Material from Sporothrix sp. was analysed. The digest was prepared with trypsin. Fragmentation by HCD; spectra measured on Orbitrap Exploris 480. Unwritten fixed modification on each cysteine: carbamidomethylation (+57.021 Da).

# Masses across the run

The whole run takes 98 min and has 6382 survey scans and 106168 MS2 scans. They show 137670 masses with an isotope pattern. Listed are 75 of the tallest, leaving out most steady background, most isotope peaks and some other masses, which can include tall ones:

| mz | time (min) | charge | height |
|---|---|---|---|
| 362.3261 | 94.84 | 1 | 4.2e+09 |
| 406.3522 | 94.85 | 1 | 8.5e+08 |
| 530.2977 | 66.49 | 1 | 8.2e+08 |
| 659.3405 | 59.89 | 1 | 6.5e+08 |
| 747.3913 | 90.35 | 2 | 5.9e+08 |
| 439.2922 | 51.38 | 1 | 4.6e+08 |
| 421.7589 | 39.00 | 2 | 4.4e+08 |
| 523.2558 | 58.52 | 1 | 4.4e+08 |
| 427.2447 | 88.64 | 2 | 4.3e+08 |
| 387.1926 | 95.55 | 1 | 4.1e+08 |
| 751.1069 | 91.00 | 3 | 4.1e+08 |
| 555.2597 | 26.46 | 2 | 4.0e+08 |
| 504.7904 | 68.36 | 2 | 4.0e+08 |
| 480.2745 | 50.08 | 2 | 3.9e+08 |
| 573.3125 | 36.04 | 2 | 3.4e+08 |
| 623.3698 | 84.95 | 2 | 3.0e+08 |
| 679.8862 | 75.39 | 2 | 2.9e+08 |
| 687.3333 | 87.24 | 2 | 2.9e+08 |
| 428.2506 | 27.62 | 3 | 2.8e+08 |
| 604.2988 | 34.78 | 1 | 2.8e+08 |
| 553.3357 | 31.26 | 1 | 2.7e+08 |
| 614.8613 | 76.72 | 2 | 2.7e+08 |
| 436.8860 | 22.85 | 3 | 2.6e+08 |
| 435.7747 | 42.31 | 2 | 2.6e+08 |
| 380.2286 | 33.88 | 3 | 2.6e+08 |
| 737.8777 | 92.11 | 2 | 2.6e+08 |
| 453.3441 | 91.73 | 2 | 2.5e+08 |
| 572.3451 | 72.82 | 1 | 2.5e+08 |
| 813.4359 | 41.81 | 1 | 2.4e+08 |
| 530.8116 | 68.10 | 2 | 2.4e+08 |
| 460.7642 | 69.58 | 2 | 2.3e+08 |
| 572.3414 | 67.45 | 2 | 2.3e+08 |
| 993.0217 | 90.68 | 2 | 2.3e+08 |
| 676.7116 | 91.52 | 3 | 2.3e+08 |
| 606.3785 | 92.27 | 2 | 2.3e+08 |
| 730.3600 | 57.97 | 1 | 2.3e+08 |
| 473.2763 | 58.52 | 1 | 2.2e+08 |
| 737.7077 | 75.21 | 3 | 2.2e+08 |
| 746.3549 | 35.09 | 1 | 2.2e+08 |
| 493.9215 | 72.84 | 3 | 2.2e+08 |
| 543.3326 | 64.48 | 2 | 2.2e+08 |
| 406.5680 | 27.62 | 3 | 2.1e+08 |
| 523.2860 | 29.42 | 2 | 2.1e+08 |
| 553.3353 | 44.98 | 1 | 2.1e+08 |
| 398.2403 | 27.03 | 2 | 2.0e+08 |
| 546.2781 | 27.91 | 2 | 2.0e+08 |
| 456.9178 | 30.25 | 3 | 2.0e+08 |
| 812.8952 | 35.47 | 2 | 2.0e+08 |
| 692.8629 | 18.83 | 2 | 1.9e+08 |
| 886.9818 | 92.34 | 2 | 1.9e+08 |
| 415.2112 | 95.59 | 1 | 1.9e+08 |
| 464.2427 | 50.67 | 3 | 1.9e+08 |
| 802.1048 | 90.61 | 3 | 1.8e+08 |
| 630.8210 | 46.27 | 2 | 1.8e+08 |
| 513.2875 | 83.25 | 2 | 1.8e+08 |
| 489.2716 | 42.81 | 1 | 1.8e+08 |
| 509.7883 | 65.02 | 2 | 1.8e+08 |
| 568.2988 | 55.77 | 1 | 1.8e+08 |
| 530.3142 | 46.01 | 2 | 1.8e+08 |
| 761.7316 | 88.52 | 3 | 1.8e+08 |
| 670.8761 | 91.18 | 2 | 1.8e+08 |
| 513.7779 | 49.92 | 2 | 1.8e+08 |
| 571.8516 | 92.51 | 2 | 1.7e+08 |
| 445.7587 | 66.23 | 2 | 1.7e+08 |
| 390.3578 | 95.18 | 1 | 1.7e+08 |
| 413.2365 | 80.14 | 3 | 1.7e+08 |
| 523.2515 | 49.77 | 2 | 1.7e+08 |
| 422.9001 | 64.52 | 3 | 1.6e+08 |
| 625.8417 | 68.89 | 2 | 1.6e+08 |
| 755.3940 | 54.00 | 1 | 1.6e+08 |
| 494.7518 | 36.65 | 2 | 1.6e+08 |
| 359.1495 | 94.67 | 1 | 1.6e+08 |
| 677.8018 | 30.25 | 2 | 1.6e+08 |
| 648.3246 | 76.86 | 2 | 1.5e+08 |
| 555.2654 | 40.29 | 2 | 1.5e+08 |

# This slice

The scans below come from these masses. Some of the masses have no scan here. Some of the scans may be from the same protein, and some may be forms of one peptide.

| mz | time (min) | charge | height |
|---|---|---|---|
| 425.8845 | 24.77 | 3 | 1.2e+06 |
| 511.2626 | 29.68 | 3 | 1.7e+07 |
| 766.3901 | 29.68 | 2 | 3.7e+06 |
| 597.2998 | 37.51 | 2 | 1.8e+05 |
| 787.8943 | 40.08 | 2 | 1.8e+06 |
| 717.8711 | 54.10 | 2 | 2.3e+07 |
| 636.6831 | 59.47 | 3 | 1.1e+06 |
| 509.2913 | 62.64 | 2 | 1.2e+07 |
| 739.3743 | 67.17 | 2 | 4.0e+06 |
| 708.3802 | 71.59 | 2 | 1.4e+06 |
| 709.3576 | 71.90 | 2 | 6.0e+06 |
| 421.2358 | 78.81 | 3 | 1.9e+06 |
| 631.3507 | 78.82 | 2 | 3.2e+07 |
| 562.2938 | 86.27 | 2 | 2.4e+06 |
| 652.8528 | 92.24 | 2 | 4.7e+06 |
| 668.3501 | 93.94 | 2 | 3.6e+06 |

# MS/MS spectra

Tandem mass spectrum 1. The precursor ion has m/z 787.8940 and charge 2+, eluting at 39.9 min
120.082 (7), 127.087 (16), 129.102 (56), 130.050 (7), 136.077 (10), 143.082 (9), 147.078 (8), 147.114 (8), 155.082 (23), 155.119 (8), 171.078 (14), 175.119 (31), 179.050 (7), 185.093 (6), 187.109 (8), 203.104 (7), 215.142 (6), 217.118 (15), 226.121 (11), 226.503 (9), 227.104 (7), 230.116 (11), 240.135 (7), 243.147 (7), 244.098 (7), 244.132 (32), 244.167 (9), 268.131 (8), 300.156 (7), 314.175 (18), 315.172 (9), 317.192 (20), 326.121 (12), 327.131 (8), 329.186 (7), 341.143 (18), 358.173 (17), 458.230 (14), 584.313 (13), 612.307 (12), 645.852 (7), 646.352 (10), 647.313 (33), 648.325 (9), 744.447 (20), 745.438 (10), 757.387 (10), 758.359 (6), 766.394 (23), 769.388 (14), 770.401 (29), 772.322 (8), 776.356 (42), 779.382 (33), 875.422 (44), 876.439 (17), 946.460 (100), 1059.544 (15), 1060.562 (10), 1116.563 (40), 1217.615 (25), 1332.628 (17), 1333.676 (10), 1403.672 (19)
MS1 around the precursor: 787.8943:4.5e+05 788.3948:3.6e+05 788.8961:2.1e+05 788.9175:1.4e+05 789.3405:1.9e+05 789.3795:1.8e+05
Peptide call: (+43.01)-KADTGIAVEGASDAAR (highly likely)
Source protein: Plasma membrane ATPase (PMA1_2, A0ABP0DGQ8, Sporothrix epigloea)
Peak annotations:
120.082 7 ?
127.087 16 ?
129.102 56 ?
130.050 7 ?
136.077 10 ?
143.082 9 int AA
147.078 8 ?
147.114 8 ?
155.082 23 ?
155.119 8 ?
171.078 14 ?
175.119 31 y1
179.050 7 ?
185.093 6 ?
187.109 8 ?
203.104 7 ?
215.142 6 ?
217.118 15 ?
226.121 11 b2-NH3
226.503 9 ?
227.104 7 ?
230.116 11 ?
240.135 7 ?
243.147 7 b2
244.098 7 ?
244.132 32 ?
244.167 9 ?
268.131 8 ?
300.156 7 int AVE
314.175 18 ?
315.172 9 ?
317.192 20 y3
326.121 12 ?
327.131 8 ?
329.186 7 ?
341.143 18 b3-NH3
358.173 17 b3
458.230 14 ?
584.313 13 ?
612.307 12 b6-NH3
645.852 7 ?
646.352 10 ?
647.313 33 y7
648.325 9 ?
744.447 20 ?
745.438 10 ?
757.387 10 ?
758.359 6 ?
766.394 23 ?
769.388 14 ?
770.401 29 ?
772.322 8 ?
776.356 42 y8
779.382 33 prec-NH3^2
875.422 44 y9
876.439 17 ?
946.460 100 y10
1059.544 15 y11
1060.562 10 ?
1116.563 40 y12
1217.615 25 y13
1332.628 17 y14
1333.676 10 ?
1403.672 19 y15

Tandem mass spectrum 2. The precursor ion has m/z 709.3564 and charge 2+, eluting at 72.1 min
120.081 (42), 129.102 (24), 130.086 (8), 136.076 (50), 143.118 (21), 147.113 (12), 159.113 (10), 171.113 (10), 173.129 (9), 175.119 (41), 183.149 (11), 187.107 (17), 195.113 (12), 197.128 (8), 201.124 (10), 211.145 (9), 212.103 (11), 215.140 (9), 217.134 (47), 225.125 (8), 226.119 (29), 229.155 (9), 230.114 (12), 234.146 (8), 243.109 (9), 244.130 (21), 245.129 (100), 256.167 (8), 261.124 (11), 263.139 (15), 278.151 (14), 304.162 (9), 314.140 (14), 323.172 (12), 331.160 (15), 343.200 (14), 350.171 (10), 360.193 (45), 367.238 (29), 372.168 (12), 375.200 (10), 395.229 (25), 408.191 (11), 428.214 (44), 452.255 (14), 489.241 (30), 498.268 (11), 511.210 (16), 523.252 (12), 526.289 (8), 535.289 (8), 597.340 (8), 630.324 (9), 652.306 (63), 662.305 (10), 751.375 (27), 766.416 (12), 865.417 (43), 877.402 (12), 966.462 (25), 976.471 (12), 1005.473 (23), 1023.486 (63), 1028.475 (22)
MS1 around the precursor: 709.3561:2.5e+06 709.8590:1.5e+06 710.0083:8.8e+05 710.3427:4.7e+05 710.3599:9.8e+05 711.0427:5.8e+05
Peptide call: (-17.03)-QLGLGTNVYNAER (almost certain)
Source protein: Plasma membrane ATPase (PMA1_2, A0ABP0DGQ8, Sporothrix epigloea)
Peak annotations:
120.081 42 ?
129.102 24 ?
130.086 8 ?
136.076 50 imm Y
143.118 21 ?
147.113 12 ?
159.113 10 ?
171.113 10 ?
173.129 9 ?
175.119 41 y1
183.149 11 ?
187.107 17 ?
195.113 12 ?
197.128 8 a2
201.124 10 ?
211.145 9 ?
212.103 11 ?
215.140 9 ?
217.134 47 ?
225.125 8 b2
226.119 29 ?
229.155 9 ?
230.114 12 ?
234.146 8 ?
243.109 9 ?
244.130 21 ?
245.129 100 ?
256.167 8 ?
261.124 11 ?
263.139 15 ?
278.151 14 ?
304.162 9 y2
314.140 14 ?
323.172 12 ?
331.160 15 ?
343.200 14 ?
350.171 10 ?
360.193 45 ?
367.238 29 ?
372.168 12 ?
375.200 10 y3
395.229 25 b4
408.191 11 ?
428.214 44 ?
452.255 14 b5
489.241 30 y4
498.268 11 ?
511.210 16 ?
523.252 12 ?
526.289 8 ?
535.289 8 b6-H2O
597.340 8 ?
630.324 9 ?
652.306 63 y5
662.305 10 ?
751.375 27 y6
766.416 12 b8
865.417 43 y7
877.402 12 ?
966.462 25 y8
976.471 12 ?
1005.473 23 y9-H2O
1023.486 63 y9
1028.475 22 ?

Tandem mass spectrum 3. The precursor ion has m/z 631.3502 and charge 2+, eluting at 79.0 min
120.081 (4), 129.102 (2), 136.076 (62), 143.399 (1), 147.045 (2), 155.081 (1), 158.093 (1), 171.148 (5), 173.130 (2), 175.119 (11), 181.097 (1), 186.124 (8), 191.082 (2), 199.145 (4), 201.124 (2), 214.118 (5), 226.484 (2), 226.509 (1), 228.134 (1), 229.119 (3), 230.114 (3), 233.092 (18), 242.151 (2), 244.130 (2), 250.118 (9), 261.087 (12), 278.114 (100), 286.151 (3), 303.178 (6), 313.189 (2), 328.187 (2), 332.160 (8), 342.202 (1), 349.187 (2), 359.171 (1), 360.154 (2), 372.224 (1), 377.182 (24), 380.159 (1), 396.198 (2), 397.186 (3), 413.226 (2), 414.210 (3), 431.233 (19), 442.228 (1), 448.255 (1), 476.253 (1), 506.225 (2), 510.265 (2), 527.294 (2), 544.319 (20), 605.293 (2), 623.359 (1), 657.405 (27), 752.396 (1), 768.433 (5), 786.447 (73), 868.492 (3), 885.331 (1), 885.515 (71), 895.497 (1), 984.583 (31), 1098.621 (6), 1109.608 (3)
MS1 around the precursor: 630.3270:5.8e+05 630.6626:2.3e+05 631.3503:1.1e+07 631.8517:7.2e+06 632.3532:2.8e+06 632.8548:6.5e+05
Peptide call: YNVVEILQQR (almost certain)
Source protein: Plasma membrane ATPase (PMA1_2, A0ABP0DGQ8, Sporothrix epigloea)
Peak annotations:
120.081 4 ?
129.102 2 ?
136.076 62 imm Y
143.399 1 ?
147.045 2 ?
155.081 1 ?
158.093 1 y1-NH3
171.148 5 int VV-CO
173.130 2 ?
175.119 11 y1
181.097 1 ?
186.124 8 int NV-CO
191.082 2 ?
199.145 4 int VV
201.124 2 int VE-CO
214.118 5 int NV
226.484 2 ?
226.509 1 ?
228.134 1 ?
229.119 3 int VE
230.114 3 ?
233.092 18 ?
242.151 2 int LQ
244.130 2 ?
250.118 9 a2
261.087 12 b2-NH3
278.114 100 b2
286.151 3 y2-NH3
303.178 6 y2
313.189 2 int NVV
328.187 2 int VVE
332.160 8 ?
342.202 1 int VEI
349.187 2 a3
359.171 1 b3-H2O
360.154 2 b3-NH3
372.224 1 ?
377.182 24 b3
380.159 1 ?
396.198 2 ?
397.186 3 ?
413.226 2 y3-H2O
414.210 3 y3-NH3
431.233 19 y3
442.228 1 int NVVE
448.255 1 a4
476.253 1 b4
506.225 2 ?
510.265 2 ?
527.294 2 y4-NH3
544.319 20 y4
605.293 2 b5
623.359 1 ?
657.405 27 y5
752.396 1 ?
768.433 5 y6-H2O
786.447 73 y6
868.492 3 y7-NH3
885.331 1 ?
885.515 71 y7
895.497 1 ?
984.583 31 y8
1098.621 6 y9
1109.608 3 ?

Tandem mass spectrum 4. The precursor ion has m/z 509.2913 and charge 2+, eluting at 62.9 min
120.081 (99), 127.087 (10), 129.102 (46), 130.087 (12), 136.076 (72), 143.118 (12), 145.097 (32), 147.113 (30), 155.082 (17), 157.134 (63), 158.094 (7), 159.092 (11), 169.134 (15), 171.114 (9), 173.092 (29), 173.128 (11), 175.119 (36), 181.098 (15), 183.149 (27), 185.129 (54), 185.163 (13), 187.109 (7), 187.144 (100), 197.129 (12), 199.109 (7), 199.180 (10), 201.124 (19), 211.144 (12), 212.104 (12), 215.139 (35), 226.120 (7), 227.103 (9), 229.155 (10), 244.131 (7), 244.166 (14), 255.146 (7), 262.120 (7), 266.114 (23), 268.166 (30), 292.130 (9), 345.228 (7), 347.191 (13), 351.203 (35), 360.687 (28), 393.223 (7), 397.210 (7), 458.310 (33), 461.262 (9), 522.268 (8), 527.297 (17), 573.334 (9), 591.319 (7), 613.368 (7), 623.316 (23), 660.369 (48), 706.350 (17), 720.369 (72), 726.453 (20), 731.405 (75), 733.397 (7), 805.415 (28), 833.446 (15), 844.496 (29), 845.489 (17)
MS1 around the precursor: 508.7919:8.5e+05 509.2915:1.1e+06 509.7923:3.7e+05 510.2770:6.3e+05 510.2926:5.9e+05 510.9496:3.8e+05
Peptide call: AILPTEFAR (highly likely)
Source protein: Ndufa6 NADH-ubiquinone oxidoreductase subunit (NdufA6, A0ABP0DKM4, Sporothrix epigloea)
Peak annotations:
120.081 99 imm F
127.087 10 ?
129.102 46 ?
130.087 12 ?
136.076 72 ?
143.118 12 ?
145.097 32 ?
147.113 30 ?
155.082 17 ?
157.134 63 a2
158.094 7 y1-NH3
159.092 11 ?
169.134 15 ?
171.114 9 ?
173.092 29 ?
173.128 11 ?
175.119 36 y1
181.098 15 ?
183.149 27 ?
185.129 54 b2
185.163 13 ?
187.109 7 ?
187.144 100 ?
197.129 12 ?
199.109 7 ?
199.180 10 ?
201.124 19 ?
211.144 12 ?
212.104 12 ?
215.139 35 ?
226.120 7 ?
227.103 9 ?
229.155 10 ?
244.131 7 ?
244.166 14 ?
255.146 7 ?
262.120 7 ?
266.114 23 ?
268.166 30 ?
292.130 9 ?
345.228 7 ?
347.191 13 ?
351.203 35 ?
360.687 28 y6^2
393.223 7 y3
397.210 7 ?
458.310 33 ?
461.262 9 ?
522.268 8 y4
527.297 17 ?
573.334 9 ?
591.319 7 ?
613.368 7 ?
623.316 23 y5
660.369 48 ?
706.350 17 ?
720.369 72 y6
726.453 20 ?
731.405 75 ?
733.397 7 ?
805.415 28 ?
833.446 15 y7
844.496 29 ?
845.489 17 ?

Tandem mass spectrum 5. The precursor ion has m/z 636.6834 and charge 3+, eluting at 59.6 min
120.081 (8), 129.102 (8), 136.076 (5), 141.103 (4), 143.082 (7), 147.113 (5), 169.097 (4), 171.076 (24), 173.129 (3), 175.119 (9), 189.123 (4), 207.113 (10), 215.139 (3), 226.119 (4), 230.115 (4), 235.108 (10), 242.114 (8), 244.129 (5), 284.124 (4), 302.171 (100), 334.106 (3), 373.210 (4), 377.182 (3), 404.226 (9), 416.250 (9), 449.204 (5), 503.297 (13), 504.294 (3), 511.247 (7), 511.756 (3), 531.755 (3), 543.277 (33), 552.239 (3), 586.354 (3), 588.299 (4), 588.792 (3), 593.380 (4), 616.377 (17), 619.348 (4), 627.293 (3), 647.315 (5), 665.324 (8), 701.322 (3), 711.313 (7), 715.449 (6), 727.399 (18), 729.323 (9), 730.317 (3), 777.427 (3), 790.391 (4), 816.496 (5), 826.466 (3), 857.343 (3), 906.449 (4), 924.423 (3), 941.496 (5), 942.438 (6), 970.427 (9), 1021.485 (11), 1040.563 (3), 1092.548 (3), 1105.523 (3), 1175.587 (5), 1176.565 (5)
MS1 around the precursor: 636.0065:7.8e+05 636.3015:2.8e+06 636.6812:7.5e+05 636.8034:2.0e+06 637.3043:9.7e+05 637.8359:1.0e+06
Peptide call: LPRPQNAEDATVLVASAR (highly likely)
Source protein: a variant or close relative of E1 ubiquitin-activating enzyme (UBA1, A0ABP0AVP2, Sporothrix eucalyptigena)
Peak annotations:
120.081 8 ?
129.102 8 ?
136.076 5 ?
141.103 4 ?
143.082 7 ?
147.113 5 ?
169.097 4 ?
171.076 24 ?
173.129 3 ?
175.119 9 y1
189.123 4 ?
207.113 10 ?
215.139 3 ?
226.119 4 ?
230.115 4 ?
235.108 10 ?
242.114 8 ?
244.129 5 ?
284.124 4 ?
302.171 100 ?
334.106 3 ?
373.210 4 ?
377.182 3 ?
404.226 9 y4
416.250 9 ?
449.204 5 ?
503.297 13 y5
504.294 3 ?
511.247 7 ?
511.756 3 ?
531.755 3 ?
543.277 33 ?
552.239 3 ?
586.354 3 ?
588.299 4 b11-H2O^2
588.792 3 b11-NH3^2
593.380 4 ?
616.377 17 y6
619.348 4 ?
627.293 3 ?
647.315 5 ?
665.324 8 ?
701.322 3 ?
711.313 7 ?
715.449 6 y7
727.399 18 ?
729.323 9 ?
730.317 3 ?
777.427 3 b7
790.391 4 ?
816.496 5 y8
826.466 3 ?
857.343 3 ?
906.449 4 ?
924.423 3 ?
941.496 5 ?
942.438 6 ?
970.427 9 ?
1021.485 11 ?
1040.563 3 ?
1092.548 3 b10
1105.523 3 ?
1175.587 5 b11-H2O
1176.565 5 b11-NH3

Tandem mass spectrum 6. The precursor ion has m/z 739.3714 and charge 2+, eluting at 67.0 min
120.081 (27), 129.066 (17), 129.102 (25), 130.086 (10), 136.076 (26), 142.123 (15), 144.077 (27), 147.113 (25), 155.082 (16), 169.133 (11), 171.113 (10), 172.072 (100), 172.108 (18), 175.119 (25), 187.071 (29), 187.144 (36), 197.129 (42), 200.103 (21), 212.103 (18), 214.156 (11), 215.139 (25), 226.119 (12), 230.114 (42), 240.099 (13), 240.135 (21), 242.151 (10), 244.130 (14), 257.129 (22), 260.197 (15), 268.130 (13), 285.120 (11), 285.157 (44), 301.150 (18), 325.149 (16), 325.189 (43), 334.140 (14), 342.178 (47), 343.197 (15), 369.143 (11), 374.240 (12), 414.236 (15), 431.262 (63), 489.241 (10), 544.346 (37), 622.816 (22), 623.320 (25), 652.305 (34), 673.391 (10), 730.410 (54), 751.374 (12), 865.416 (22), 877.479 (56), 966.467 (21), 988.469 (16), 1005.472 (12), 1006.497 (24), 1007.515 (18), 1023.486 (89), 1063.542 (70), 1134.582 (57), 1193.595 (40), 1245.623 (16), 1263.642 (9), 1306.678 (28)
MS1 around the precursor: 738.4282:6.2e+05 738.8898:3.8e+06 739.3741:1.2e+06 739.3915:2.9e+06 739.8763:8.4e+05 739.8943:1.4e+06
Compared with scan 2, the neutral mass is about 60.03 Da heavier. Shared peaks include that scan's y1, y4, y5, y6, y7, y8 and y9. Moved by the same mass: that scan's b2 to 285.157.
Peptide call: (+43.01)-QLGLGTNVYNAER (highly likely)
Source protein: Plasma membrane ATPase (PMA1_2, A0ABP0DGQ8, Sporothrix epigloea)
Peak annotations:
120.081 27 ?
129.066 17 ?
129.102 25 ?
130.086 10 ?
136.076 26 imm Y
142.123 15 ?
144.077 27 a1
147.113 25 ?
155.082 16 ?
169.133 11 ?
171.113 10 ?
172.072 100 b1
172.108 18 ?
175.119 25 y1
187.071 29 ?
187.144 36 ?
197.129 42 ?
200.103 21 ?
212.103 18 ?
214.156 11 ?
215.139 25 ?
226.119 12 ?
230.114 42 ?
240.099 13 ?
240.135 21 ?
242.151 10 ?
244.130 14 ?
257.129 22 ?
260.197 15 ?
268.130 13 b2-NH3
285.120 11 ?
285.157 44 b2
301.150 18 ?
325.149 16 b3-NH3
325.189 43 ?
334.140 14 ?
342.178 47 b3
343.197 15 ?
369.143 11 ?
374.240 12 ?
414.236 15 ?
431.262 63 ?
489.241 10 y4
544.346 37 ?
622.816 22 ?
623.320 25 ?
652.305 34 y5
673.391 10 ?
730.410 54 ?
751.374 12 y6
865.416 22 y7
877.479 56 ?
966.467 21 y8
988.469 16 ?
1005.472 12 y9-H2O
1006.497 24 ?
1007.515 18 ?
1023.486 89 y9
1063.542 70 ?
1134.582 57 ?
1193.595 40 y11
1245.623 16 ?
1263.642 9 ?
1306.678 28 y12

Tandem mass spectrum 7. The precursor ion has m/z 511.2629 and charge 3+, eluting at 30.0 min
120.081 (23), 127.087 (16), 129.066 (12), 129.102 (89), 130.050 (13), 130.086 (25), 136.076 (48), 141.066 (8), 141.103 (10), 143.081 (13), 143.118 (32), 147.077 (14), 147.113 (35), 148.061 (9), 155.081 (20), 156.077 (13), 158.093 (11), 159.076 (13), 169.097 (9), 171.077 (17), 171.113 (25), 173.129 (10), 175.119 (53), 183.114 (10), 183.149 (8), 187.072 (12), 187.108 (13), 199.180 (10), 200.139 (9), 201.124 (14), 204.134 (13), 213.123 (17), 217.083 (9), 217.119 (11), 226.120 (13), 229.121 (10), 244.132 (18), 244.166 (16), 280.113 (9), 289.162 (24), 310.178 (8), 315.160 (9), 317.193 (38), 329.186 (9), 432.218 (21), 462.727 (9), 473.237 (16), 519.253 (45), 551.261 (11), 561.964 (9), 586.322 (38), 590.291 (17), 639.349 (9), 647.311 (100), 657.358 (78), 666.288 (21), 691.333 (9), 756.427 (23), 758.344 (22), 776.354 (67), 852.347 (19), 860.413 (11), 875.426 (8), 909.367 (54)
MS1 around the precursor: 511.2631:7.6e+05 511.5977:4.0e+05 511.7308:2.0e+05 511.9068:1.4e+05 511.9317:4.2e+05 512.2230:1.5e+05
Relative to scan 1, the neutral mass is about 43.01 Da lighter. Recurring here: scan 1's y1, y3, y7, y8 and y9. Moved by the same mass: scan 1's b2 to 200.139.
Peptide call: KADTGIAVEGASDAAR (almost certain)
Source protein: Plasma membrane ATPase (PMA1_2, A0ABP0DGQ8, Sporothrix epigloea)
Peak annotations:
120.081 23 ?
127.087 16 ?
129.066 12 int GA
129.102 89 ?
130.050 13 ?
130.086 25 ?
136.076 48 ?
141.066 8 int TG-H2O
141.103 10 ?
143.081 13 int AA
143.118 32 int GI-CO
147.077 14 ?
147.113 35 ?
148.061 9 ?
155.081 20 ?
156.077 13 ?
158.093 11 y1-NH3
159.076 13 int TG
169.097 9 ?
171.077 17 ?
171.113 25 int GI
173.129 10 ?
175.119 53 y1
183.114 10 b2-NH3
183.149 8 ?
187.072 12 int AD
187.108 13 ?
199.180 10 ?
200.139 9 b2
201.124 14 ?
204.134 13 ?
213.123 17 ?
217.083 9 int DT
217.119 11 ?
226.120 13 ?
229.121 10 ?
244.132 18 ?
244.166 16 ?
280.113 9 ?
289.162 24 ?
310.178 8 ?
315.160 9 ?
317.193 38 y3
329.186 9 b7^2
432.218 21 y4
462.727 9 ?
473.237 16 b5
519.253 45 y5
551.261 11 ?
561.964 9 ?
586.322 38 b6
590.291 17 y6
639.349 9 b7-H2O
647.311 100 y7
657.358 78 b7
666.288 21 ?
691.333 9 ?
756.427 23 b8
758.344 22 y8-H2O
776.354 67 y8
852.347 19 ?
860.413 11 ?
875.426 8 y9
909.367 54 ?

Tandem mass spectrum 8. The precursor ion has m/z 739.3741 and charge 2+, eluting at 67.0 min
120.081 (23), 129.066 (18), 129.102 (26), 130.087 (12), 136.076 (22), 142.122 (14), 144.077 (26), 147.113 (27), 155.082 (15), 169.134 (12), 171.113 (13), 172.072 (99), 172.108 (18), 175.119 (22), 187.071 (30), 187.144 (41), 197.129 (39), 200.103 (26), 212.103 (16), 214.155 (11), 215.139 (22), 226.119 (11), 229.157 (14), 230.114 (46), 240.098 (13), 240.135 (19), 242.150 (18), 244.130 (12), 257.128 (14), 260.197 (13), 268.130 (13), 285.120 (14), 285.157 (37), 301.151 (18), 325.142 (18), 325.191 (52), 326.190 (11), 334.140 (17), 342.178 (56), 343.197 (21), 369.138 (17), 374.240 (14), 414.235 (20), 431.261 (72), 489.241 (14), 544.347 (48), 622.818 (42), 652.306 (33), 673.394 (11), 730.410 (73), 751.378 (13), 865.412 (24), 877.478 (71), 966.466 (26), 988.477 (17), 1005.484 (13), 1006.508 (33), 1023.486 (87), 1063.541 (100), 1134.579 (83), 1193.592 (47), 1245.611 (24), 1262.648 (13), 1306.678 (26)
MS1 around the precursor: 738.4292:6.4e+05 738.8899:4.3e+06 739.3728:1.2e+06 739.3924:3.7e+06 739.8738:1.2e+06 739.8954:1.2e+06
The same precursor as scan 6 and at about the same time. Shared peaks include scan 6's y4, y5, y6, y7, y8, y9, y11 and y12.
Peptide call: (+43.01)-QLGLGTNVYNAER (highly likely)
Source protein: Plasma membrane ATPase (PMA1_2, A0ABP0DGQ8, Sporothrix epigloea)
Peak annotations:
120.081 23 ?
129.066 18 ?
129.102 26 ?
130.087 12 ?
136.076 22 imm Y
142.122 14 ?
144.077 26 a1
147.113 27 ?
155.082 15 ?
169.134 12 ?
171.113 13 ?
172.072 99 b1
172.108 18 ?
175.119 22 y1
187.071 30 ?
187.144 41 ?
197.129 39 ?
200.103 26 ?
212.103 16 ?
214.155 11 ?
215.139 22 ?
226.119 11 ?
229.157 14 ?
230.114 46 ?
240.098 13 ?
240.135 19 ?
242.150 18 ?
244.130 12 ?
257.128 14 ?
260.197 13 ?
268.130 13 b2-NH3
285.120 14 ?
285.157 37 b2
301.151 18 ?
325.142 18 ?
325.191 52 ?
326.190 11 ?
334.140 17 ?
342.178 56 b3
343.197 21 ?
369.138 17 ?
374.240 14 ?
414.235 20 ?
431.261 72 ?
489.241 14 y4
544.347 48 ?
622.818 42 ?
652.306 33 y5
673.394 11 ?
730.410 73 ?
751.378 13 y6
865.412 24 y7
877.478 71 ?
966.466 26 y8
988.477 17 ?
1005.484 13 y9-H2O
1006.508 33 ?
1023.486 87 y9
1063.541 100 ?
1134.579 83 ?
1193.592 47 y11
1245.611 24 ?
1262.648 13 ?
1306.678 26 y12

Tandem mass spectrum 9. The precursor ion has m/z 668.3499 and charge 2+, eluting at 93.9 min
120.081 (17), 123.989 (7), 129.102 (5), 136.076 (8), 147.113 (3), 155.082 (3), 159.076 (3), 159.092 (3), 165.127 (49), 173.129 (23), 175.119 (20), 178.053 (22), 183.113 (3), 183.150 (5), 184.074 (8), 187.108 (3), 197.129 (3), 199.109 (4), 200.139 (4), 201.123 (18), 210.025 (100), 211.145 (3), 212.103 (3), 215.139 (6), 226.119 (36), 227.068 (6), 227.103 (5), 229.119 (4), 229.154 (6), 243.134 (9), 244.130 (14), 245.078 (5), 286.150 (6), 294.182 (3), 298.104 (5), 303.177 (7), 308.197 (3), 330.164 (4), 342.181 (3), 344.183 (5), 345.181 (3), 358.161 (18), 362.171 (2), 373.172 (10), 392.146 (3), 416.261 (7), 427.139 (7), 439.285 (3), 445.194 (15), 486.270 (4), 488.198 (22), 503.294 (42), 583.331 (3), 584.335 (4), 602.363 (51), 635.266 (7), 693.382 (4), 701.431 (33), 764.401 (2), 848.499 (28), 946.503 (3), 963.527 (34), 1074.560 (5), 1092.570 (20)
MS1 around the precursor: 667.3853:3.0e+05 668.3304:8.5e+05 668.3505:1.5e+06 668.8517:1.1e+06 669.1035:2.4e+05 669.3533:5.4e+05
Peptide call: (+43.01)-SLEDFVVSLQR (highly likely)
Source protein: Plasma membrane ATPase (PMA1_2, A0ABP0DGQ8, Sporothrix epigloea)
Peak annotations:
120.081 17 imm F
123.989 7 ?
129.102 5 ?
136.076 8 ?
147.113 3 ?
155.082 3 ?
159.076 3 ?
159.092 3 ?
165.127 49 ?
173.129 23 int SL-CO
175.119 20 y1
178.053 22 ?
183.113 3 int SL-H2O
183.150 5 ?
184.074 8 ?
187.108 3 int VS
197.129 3 ?
199.109 4 ?
200.139 4 ?
201.123 18 int SL
210.025 100 ?
211.145 3 ?
212.103 3 ?
215.139 6 int LE-CO
226.119 36 b2-H2O
227.068 6 int ED-H2O
227.103 5 ?
229.119 4 ?
229.154 6 ?
243.134 9 int LE
244.130 14 b2
245.078 5 int ED
286.150 6 y2-NH3
294.182 3 ?
298.104 5 ?
303.177 7 y2
308.197 3 ?
330.164 4 ?
342.181 3 ?
344.183 5 ?
345.181 3 a3
358.161 18 int LED
362.171 2 int DFV
373.172 10 b3
392.146 3 int EDF
416.261 7 y3
427.139 7 ?
439.285 3 ?
445.194 15 ?
486.270 4 y4-NH3
488.198 22 b4
503.294 42 y4
583.331 3 ?
584.335 4 ?
602.363 51 y5
635.266 7 b5
693.382 4 ?
701.431 33 y6
764.401 2 ?
848.499 28 y7
946.503 3 y8-NH3
963.527 34 y8
1074.560 5 y9-H2O
1092.570 20 y9

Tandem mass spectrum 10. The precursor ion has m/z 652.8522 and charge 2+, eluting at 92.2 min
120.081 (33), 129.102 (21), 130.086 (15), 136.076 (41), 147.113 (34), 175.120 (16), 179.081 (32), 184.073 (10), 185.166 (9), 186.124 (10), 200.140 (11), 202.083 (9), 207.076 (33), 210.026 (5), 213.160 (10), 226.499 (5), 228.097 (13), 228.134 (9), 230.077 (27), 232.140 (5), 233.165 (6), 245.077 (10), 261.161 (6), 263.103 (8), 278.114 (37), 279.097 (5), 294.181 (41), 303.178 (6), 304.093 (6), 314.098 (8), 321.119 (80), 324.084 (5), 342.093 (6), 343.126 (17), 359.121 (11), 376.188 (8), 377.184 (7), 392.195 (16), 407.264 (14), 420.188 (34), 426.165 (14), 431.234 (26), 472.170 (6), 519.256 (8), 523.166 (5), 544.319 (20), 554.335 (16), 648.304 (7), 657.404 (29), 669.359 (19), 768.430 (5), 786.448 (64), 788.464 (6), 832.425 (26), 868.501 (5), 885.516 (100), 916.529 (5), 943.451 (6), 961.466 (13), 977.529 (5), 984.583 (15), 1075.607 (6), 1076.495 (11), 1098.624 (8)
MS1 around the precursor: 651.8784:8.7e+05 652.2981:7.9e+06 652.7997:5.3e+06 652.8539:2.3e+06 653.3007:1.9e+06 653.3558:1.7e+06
Against scan 3, this peptide measures about 43.00 Da heavier. Recurring here: that scan's y2, y3, y4, y5, y6, y7, y8 and y9. Moved by the same mass: scan 3's b2 to 321.119, b3 to 420.188, b4 to 519.256, b5 to 648.304.
Peptide call: (+43.01)-YNVVEILQQR (highly likely)
Source protein: Plasma membrane ATPase (PMA1_2, A0ABP0DGQ8, Sporothrix epigloea)
Peak annotations:
120.081 33 ?
129.102 21 ?
130.086 15 ?
136.076 41 imm Y
147.113 34 ?
175.120 16 y1
179.081 32 a1
184.073 10 ?
185.166 9 ?
186.124 10 ?
200.140 11 ?
202.083 9 ?
207.076 33 b1
210.026 5 ?
213.160 10 ?
226.499 5 ?
228.097 13 ?
228.134 9 ?
230.077 27 ?
232.140 5 ?
233.165 6 ?
245.077 10 ?
261.161 6 ?
263.103 8 ?
278.114 37 ?
279.097 5 ?
294.181 41 ?
303.178 6 y2
304.093 6 b2-NH3
314.098 8 ?
321.119 80 b2
324.084 5 ?
342.093 6 ?
343.126 17 ?
359.121 11 ?
376.188 8 ?
377.184 7 ?
392.195 16 a3
407.264 14 ?
420.188 34 b3
426.165 14 ?
431.234 26 y3
472.170 6 ?
519.256 8 b4
523.166 5 ?
544.319 20 y4
554.335 16 ?
648.304 7 b5
657.404 29 y5
669.359 19 ?
768.430 5 y6-H2O
786.448 64 y6
788.464 6 ?
832.425 26 ?
868.501 5 ?
885.516 100 y7
916.529 5 ?
943.451 6 ?
961.466 13 ?
977.529 5 ?
984.583 15 y8
1075.607 6 ?
1076.495 11 ?
1098.624 8 y9

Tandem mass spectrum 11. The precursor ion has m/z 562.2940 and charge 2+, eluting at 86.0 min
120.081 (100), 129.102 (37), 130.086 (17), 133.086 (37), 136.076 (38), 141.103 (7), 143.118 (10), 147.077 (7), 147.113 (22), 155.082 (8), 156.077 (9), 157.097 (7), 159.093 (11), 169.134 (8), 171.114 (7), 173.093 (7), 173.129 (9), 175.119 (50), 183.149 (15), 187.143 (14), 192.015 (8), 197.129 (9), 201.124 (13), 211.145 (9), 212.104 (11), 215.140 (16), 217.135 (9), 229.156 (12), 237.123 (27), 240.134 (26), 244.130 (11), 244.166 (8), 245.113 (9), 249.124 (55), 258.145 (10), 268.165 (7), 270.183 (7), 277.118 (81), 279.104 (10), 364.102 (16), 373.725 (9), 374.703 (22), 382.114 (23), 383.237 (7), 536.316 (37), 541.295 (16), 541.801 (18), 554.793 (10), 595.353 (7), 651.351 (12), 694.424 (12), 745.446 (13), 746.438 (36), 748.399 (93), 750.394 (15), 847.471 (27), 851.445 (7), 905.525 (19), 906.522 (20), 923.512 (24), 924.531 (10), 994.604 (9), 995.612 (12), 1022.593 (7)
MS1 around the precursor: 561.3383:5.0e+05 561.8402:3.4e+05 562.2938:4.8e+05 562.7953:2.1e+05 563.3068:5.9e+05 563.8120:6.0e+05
Peptide call: FEVPN(+0.98)FTLR (almost certain)
Source protein: E1 ubiquitin-activating enzyme (UBA1, A0ABP0AVP2, Sporothrix eucalyptigena)
Peak annotations:
120.081 100 imm F
129.102 37 ?
130.086 17 ?
133.086 37 ?
136.076 38 ?
141.103 7 ?
143.118 10 ?
147.077 7 ?
147.113 22 ?
155.082 8 ?
156.077 9 ?
157.097 7 ?
159.093 11 ?
169.134 8 ?
171.114 7 ?
173.093 7 ?
173.129 9 ?
175.119 50 y1
183.149 15 ?
187.143 14 ?
192.015 8 ?
197.129 9 ?
201.124 13 ?
211.145 9 ?
212.104 11 ?
215.140 16 ?
217.135 9 ?
229.156 12 ?
237.123 27 ?
240.134 26 ?
244.130 11 ?
244.166 8 ?
245.113 9 ?
249.124 55 a2
258.145 10 ?
268.165 7 ?
270.183 7 ?
277.118 81 b2
279.104 10 ?
364.102 16 ?
373.725 9 ?
374.703 22 y6^2
382.114 23 ?
383.237 7 ?
536.316 37 y4
541.295 16 ?
541.801 18 ?
554.793 10 ?
595.353 7 ?
651.351 12 y5
694.424 12 ?
745.446 13 ?
746.438 36 ?
748.399 93 y6
750.394 15 ?
847.471 27 y7
851.445 7 ?
905.525 19 ?
906.522 20 ?
923.512 24 ?
924.531 10 ?
994.604 9 ?
995.612 12 ?
1022.593 7 ?

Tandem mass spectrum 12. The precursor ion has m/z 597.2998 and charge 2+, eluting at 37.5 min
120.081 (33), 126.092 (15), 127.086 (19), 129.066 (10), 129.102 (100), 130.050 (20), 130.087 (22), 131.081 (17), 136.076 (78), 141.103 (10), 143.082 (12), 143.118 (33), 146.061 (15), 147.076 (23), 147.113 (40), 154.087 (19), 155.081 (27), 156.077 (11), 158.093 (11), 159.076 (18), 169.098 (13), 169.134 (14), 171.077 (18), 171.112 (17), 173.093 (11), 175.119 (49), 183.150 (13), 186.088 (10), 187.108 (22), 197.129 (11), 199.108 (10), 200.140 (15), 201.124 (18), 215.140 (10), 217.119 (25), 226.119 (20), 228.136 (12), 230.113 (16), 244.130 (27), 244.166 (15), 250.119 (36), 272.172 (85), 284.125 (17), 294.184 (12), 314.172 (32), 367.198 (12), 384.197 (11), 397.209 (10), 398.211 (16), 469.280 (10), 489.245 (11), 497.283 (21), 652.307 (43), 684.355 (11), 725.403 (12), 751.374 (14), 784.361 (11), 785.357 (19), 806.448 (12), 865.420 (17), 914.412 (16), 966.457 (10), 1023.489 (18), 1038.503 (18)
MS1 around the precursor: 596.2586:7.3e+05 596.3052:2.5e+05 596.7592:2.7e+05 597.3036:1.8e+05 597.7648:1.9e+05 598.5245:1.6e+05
Compared with scan 2, the neutral mass is about 224.11 Da lighter. Shared peaks include scan 2's y1, y4, y5, y6, y7, y8 and y9. Moved by the same mass: that scan's b4 to 171.112 (b2 here), b5 to 228.136 (b3 here).
Peptide call: GLGTNVYNAER (almost certain)
Source protein: Plasma membrane ATPase (PMA1_2, A0ABP0DGQ8, Sporothrix epigloea)
Peak annotations:
120.081 33 ?
126.092 15 ?
127.086 19 ?
129.066 10 ?
129.102 100 ?
130.050 20 ?
130.087 22 ?
131.081 17 ?
136.076 78 imm Y
141.103 10 ?
143.082 12 ?
143.118 33 a2
146.061 15 ?
147.076 23 ?
147.113 40 ?
154.087 19 ?
155.081 27 ?
156.077 11 ?
158.093 11 y1-NH3
159.076 18 ?
169.098 13 ?
169.134 14 ?
171.077 18 ?
171.112 17 b2
173.093 11 ?
175.119 49 y1
183.150 13 ?
186.088 10 ?
187.108 22 ?
197.129 11 ?
199.108 10 ?
200.140 15 a3
201.124 18 ?
215.140 10 ?
217.119 25 ?
226.119 20 ?
228.136 12 b3
230.113 16 ?
244.130 27 ?
244.166 15 ?
250.119 36 ?
272.172 85 ?
284.125 17 ?
294.184 12 ?
314.172 32 ?
367.198 12 ?
384.197 11 ?
397.209 10 ?
398.211 16 ?
469.280 10 ?
489.245 11 y4
497.283 21 ?
652.307 43 y5
684.355 11 ?
725.403 12 ?
751.374 14 y6
784.361 11 ?
785.357 19 ?
806.448 12 ?
865.420 17 y7
914.412 16 ?
966.457 10 y8
1023.489 18 y9
1038.503 18 ?

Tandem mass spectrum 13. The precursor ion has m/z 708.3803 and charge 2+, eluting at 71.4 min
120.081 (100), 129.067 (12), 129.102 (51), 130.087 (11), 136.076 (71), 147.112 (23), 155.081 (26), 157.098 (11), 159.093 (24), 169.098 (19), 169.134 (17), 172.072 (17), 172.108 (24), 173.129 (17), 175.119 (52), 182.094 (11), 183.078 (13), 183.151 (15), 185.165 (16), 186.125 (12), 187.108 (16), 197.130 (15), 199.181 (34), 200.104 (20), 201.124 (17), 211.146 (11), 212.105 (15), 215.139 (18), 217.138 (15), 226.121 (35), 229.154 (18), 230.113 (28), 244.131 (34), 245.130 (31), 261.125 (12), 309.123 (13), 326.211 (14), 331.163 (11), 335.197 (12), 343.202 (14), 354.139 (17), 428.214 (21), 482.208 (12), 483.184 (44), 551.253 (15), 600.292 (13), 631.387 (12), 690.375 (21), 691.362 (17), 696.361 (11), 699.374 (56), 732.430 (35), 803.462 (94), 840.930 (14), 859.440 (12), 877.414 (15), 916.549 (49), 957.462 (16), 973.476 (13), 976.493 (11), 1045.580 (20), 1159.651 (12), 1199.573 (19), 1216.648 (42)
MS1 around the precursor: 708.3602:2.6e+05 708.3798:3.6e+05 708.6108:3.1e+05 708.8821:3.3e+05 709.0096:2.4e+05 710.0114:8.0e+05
Peptide call: QAGNEIATLETLR (almost certain)
Source protein: E1 ubiquitin-activating enzyme (UBA1, A0ABP0AVP2, Sporothrix eucalyptigena)
Peak annotations:
120.081 100 ?
129.067 12 ?
129.102 51 ?
130.087 11 ?
136.076 71 ?
147.112 23 ?
155.081 26 ?
157.098 11 ?
159.093 24 ?
169.098 19 ?
169.134 17 ?
172.072 17 ?
172.108 24 a2
173.129 17 ?
175.119 52 y1
182.094 11 b2-H2O
183.078 13 b2-NH3
183.151 15 ?
185.165 16 ?
186.125 12 ?
187.108 16 ?
197.130 15 ?
199.181 34 ?
200.104 20 b2
201.124 17 ?
211.146 11 ?
212.105 15 ?
215.139 18 ?
217.138 15 ?
226.121 35 ?
229.154 18 ?
230.113 28 ?
244.131 34 ?
245.130 31 ?
261.125 12 ?
309.123 13 ?
326.211 14 ?
331.163 11 ?
335.197 12 ?
343.202 14 ?
354.139 17 b4-NH3
428.214 21 int NEIA
482.208 12 b5-H2O
483.184 44 b5-NH3
551.253 15 ?
600.292 13 ?
631.387 12 y5
690.375 21 ?
691.362 17 ?
696.361 11 ?
699.374 56 prec-H2O^2
732.430 35 y6
803.462 94 y7
840.930 14 ?
859.440 12 ?
877.414 15 ?
916.549 49 y8
957.462 16 ?
973.476 13 ?
976.493 11 ?
1045.580 20 y9
1159.651 12 y10
1199.573 19 ?
1216.648 42 y11

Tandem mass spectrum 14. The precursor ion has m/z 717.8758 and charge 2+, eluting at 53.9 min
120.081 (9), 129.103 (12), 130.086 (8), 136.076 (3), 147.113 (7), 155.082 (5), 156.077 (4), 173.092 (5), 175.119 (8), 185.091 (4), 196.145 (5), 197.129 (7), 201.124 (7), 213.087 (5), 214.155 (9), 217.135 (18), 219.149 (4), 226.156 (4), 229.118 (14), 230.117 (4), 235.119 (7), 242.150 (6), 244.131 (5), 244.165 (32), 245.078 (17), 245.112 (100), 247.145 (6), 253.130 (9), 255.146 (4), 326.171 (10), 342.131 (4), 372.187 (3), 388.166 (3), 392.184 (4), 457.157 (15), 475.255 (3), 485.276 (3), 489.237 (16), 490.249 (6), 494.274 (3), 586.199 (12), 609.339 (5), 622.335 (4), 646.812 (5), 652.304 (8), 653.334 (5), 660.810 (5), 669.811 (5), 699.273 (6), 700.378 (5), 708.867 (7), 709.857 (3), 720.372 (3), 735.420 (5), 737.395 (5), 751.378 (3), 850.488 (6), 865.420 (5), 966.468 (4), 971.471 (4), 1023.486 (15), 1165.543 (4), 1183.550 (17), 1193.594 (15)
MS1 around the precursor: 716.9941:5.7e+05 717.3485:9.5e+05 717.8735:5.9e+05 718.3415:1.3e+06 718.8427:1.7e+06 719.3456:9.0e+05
Compared with scan 2, this peptide measures about 17.04 Da heavier. The peaks in common include that scan's y1, y4, y5, y6, y7, y8 and y9.
Peptide call: QLGLGTNVYNAER (highly likely)
Source protein: Plasma membrane ATPase (PMA1_2, A0ABP0DGQ8, Sporothrix epigloea)
Peak annotations:
120.081 9 ?
129.103 12 ?
130.086 8 ?
136.076 3 imm Y
147.113 7 ?
155.082 5 ?
156.077 4 ?
173.092 5 ?
175.119 8 y1
185.091 4 ?
196.145 5 ?
197.129 7 ?
201.124 7 ?
213.087 5 ?
214.155 9 a2
217.135 18 ?
219.149 4 ?
226.156 4 ?
229.118 14 ?
230.117 4 ?
235.119 7 ?
242.150 6 b2
244.131 5 ?
244.165 32 ?
245.078 17 ?
245.112 100 ?
247.145 6 ?
253.130 9 ?
255.146 4 ?
326.171 10 ?
342.131 4 ?
372.187 3 ?
388.166 3 ?
392.184 4 ?
457.157 15 ?
475.255 3 ?
485.276 3 ?
489.237 16 y4
490.249 6 ?
494.274 3 ?
586.199 12 ?
609.339 5 ?
622.335 4 ?
646.812 5 ?
652.304 8 y5
653.334 5 ?
660.810 5 ?
669.811 5 ?
699.273 6 ?
700.378 5 ?
708.867 7 prec-H2O^2
709.857 3 ?
720.372 3 ?
735.420 5 ?
737.395 5 ?
751.378 3 y6
850.488 6 ?
865.420 5 y7
966.468 4 y8
971.471 4 ?
1023.486 15 y9
1165.543 4 ?
1183.550 17 ?
1193.594 15 y11

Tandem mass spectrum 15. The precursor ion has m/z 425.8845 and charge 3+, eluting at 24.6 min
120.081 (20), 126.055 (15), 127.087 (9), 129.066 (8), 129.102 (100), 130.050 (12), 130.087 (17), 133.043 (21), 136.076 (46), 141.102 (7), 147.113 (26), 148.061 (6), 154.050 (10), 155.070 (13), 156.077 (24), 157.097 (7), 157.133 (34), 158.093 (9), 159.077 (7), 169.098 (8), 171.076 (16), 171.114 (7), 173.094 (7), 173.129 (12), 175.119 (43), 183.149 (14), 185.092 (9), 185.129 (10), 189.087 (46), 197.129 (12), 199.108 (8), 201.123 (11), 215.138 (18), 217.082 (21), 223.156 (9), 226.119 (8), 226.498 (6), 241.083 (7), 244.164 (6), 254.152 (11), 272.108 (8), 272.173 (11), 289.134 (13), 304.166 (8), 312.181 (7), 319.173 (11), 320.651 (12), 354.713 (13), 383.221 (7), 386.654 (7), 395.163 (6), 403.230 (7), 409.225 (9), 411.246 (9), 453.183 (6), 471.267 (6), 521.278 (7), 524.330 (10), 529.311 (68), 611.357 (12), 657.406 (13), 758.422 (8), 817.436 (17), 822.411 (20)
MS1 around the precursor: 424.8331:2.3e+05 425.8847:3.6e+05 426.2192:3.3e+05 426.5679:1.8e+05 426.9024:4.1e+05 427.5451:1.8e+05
Peptide call: SEELCKPIGSR (almost certain)
Source protein: E1 ubiquitin-activating enzyme (UBA1, A0ABP0AVP2, Sporothrix eucalyptigena)
Peak annotations:
120.081 20 ?
126.055 15 ?
127.087 9 ?
129.066 8 ?
129.102 100 ?
130.050 12 ?
130.087 17 ?
133.043 21 imm C(cam)
136.076 46 ?
141.102 7 ?
147.113 26 ?
148.061 6 ?
154.050 10 ?
155.070 13 ?
156.077 24 ?
157.097 7 ?
157.133 34 ?
158.093 9 y1-NH3
159.077 7 ?
169.098 8 ?
171.076 16 ?
171.114 7 ?
173.094 7 ?
173.129 12 ?
175.119 43 y1
183.149 14 ?
185.092 9 ?
185.129 10 ?
189.087 46 a2
197.129 12 ?
199.108 8 ?
201.123 11 ?
215.138 18 ?
217.082 21 b2
223.156 9 ?
226.119 8 ?
226.498 6 ?
241.083 7 ?
244.164 6 ?
254.152 11 ?
272.108 8 ?
272.173 11 ?
289.134 13 ?
304.166 8 ?
312.181 7 ?
319.173 11 y3
320.651 12 ?
354.713 13 ?
383.221 7 ?
386.654 7 ?
395.163 6 ?
403.230 7 ?
409.225 9 y7^2
411.246 9 ?
453.183 6 ?
471.267 6 ?
521.278 7 y9-H2O^2
524.330 10 ?
529.311 68 y5
611.357 12 ?
657.406 13 y6
758.422 8 ?
817.436 17 y7
822.411 20 ?

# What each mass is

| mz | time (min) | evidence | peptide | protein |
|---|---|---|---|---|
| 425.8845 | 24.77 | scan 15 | SEELCKPIGSR | UBA1 |
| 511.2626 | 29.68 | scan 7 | KADTGIAVEGASDAAR | Plasma membrane ATPase (A0ABP0DGQ8) |
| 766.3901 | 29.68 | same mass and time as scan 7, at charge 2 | KADTGIAVEGASDAAR | Plasma membrane ATPase (A0ABP0DGQ8) |
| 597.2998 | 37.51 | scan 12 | GLGTNVYNAER | Plasma membrane ATPase (A0ABP0DGQ8) |
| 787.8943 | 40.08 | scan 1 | (+43.01)-KADTGIAVEGASDAAR | Plasma membrane ATPase (A0ABP0DGQ8) |
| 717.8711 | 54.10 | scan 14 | QLGLGTNVYNAER | Plasma membrane ATPase (A0ABP0DGQ8) |
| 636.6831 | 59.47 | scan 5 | LPRPQNAEDATVLVASAR | a variant or close relative of UBA1 |
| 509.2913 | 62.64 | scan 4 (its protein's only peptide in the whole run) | AILPTEFAR | NdufA6 (rests on one peptide) |
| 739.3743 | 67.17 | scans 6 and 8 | (+43.01)-QLGLGTNVYNAER | Plasma membrane ATPase (A0ABP0DGQ8) |
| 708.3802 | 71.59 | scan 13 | QAGNEIATLETLR | UBA1 |
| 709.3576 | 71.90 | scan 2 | (-17.03)-QLGLGTNVYNAER | Plasma membrane ATPase (A0ABP0DGQ8) |
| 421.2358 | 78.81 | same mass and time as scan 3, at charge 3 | YNVVEILQQR | Plasma membrane ATPase (A0ABP0DGQ8) |
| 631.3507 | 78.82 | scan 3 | YNVVEILQQR | Plasma membrane ATPase (A0ABP0DGQ8) |
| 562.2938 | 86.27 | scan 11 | FEVPN(+0.98)FTLR | UBA1 |
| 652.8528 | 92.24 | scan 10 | (+43.01)-YNVVEILQQR | Plasma membrane ATPase (A0ABP0DGQ8) |
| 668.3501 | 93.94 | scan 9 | (+43.01)-SLEDFVVSLQR | Plasma membrane ATPase (A0ABP0DGQ8) |

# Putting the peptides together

- Scans 1, 2, 3, 6, 7, 8, 9, 10, 12 and 14: 5 peptides of Plasma membrane ATPase (PMA1_2, A0ABP0DGQ8, Sporothrix epigloea). These scans cover residues 577-589, 622-631, 650-665 and 908-918 of its 927 residues.
- Scans 5, 11, 13 and 15: 4 peptides of E1 ubiquitin-activating enzyme (UBA1, A0ABP0AVP2, Sporothrix eucalyptigena) or of its close relatives.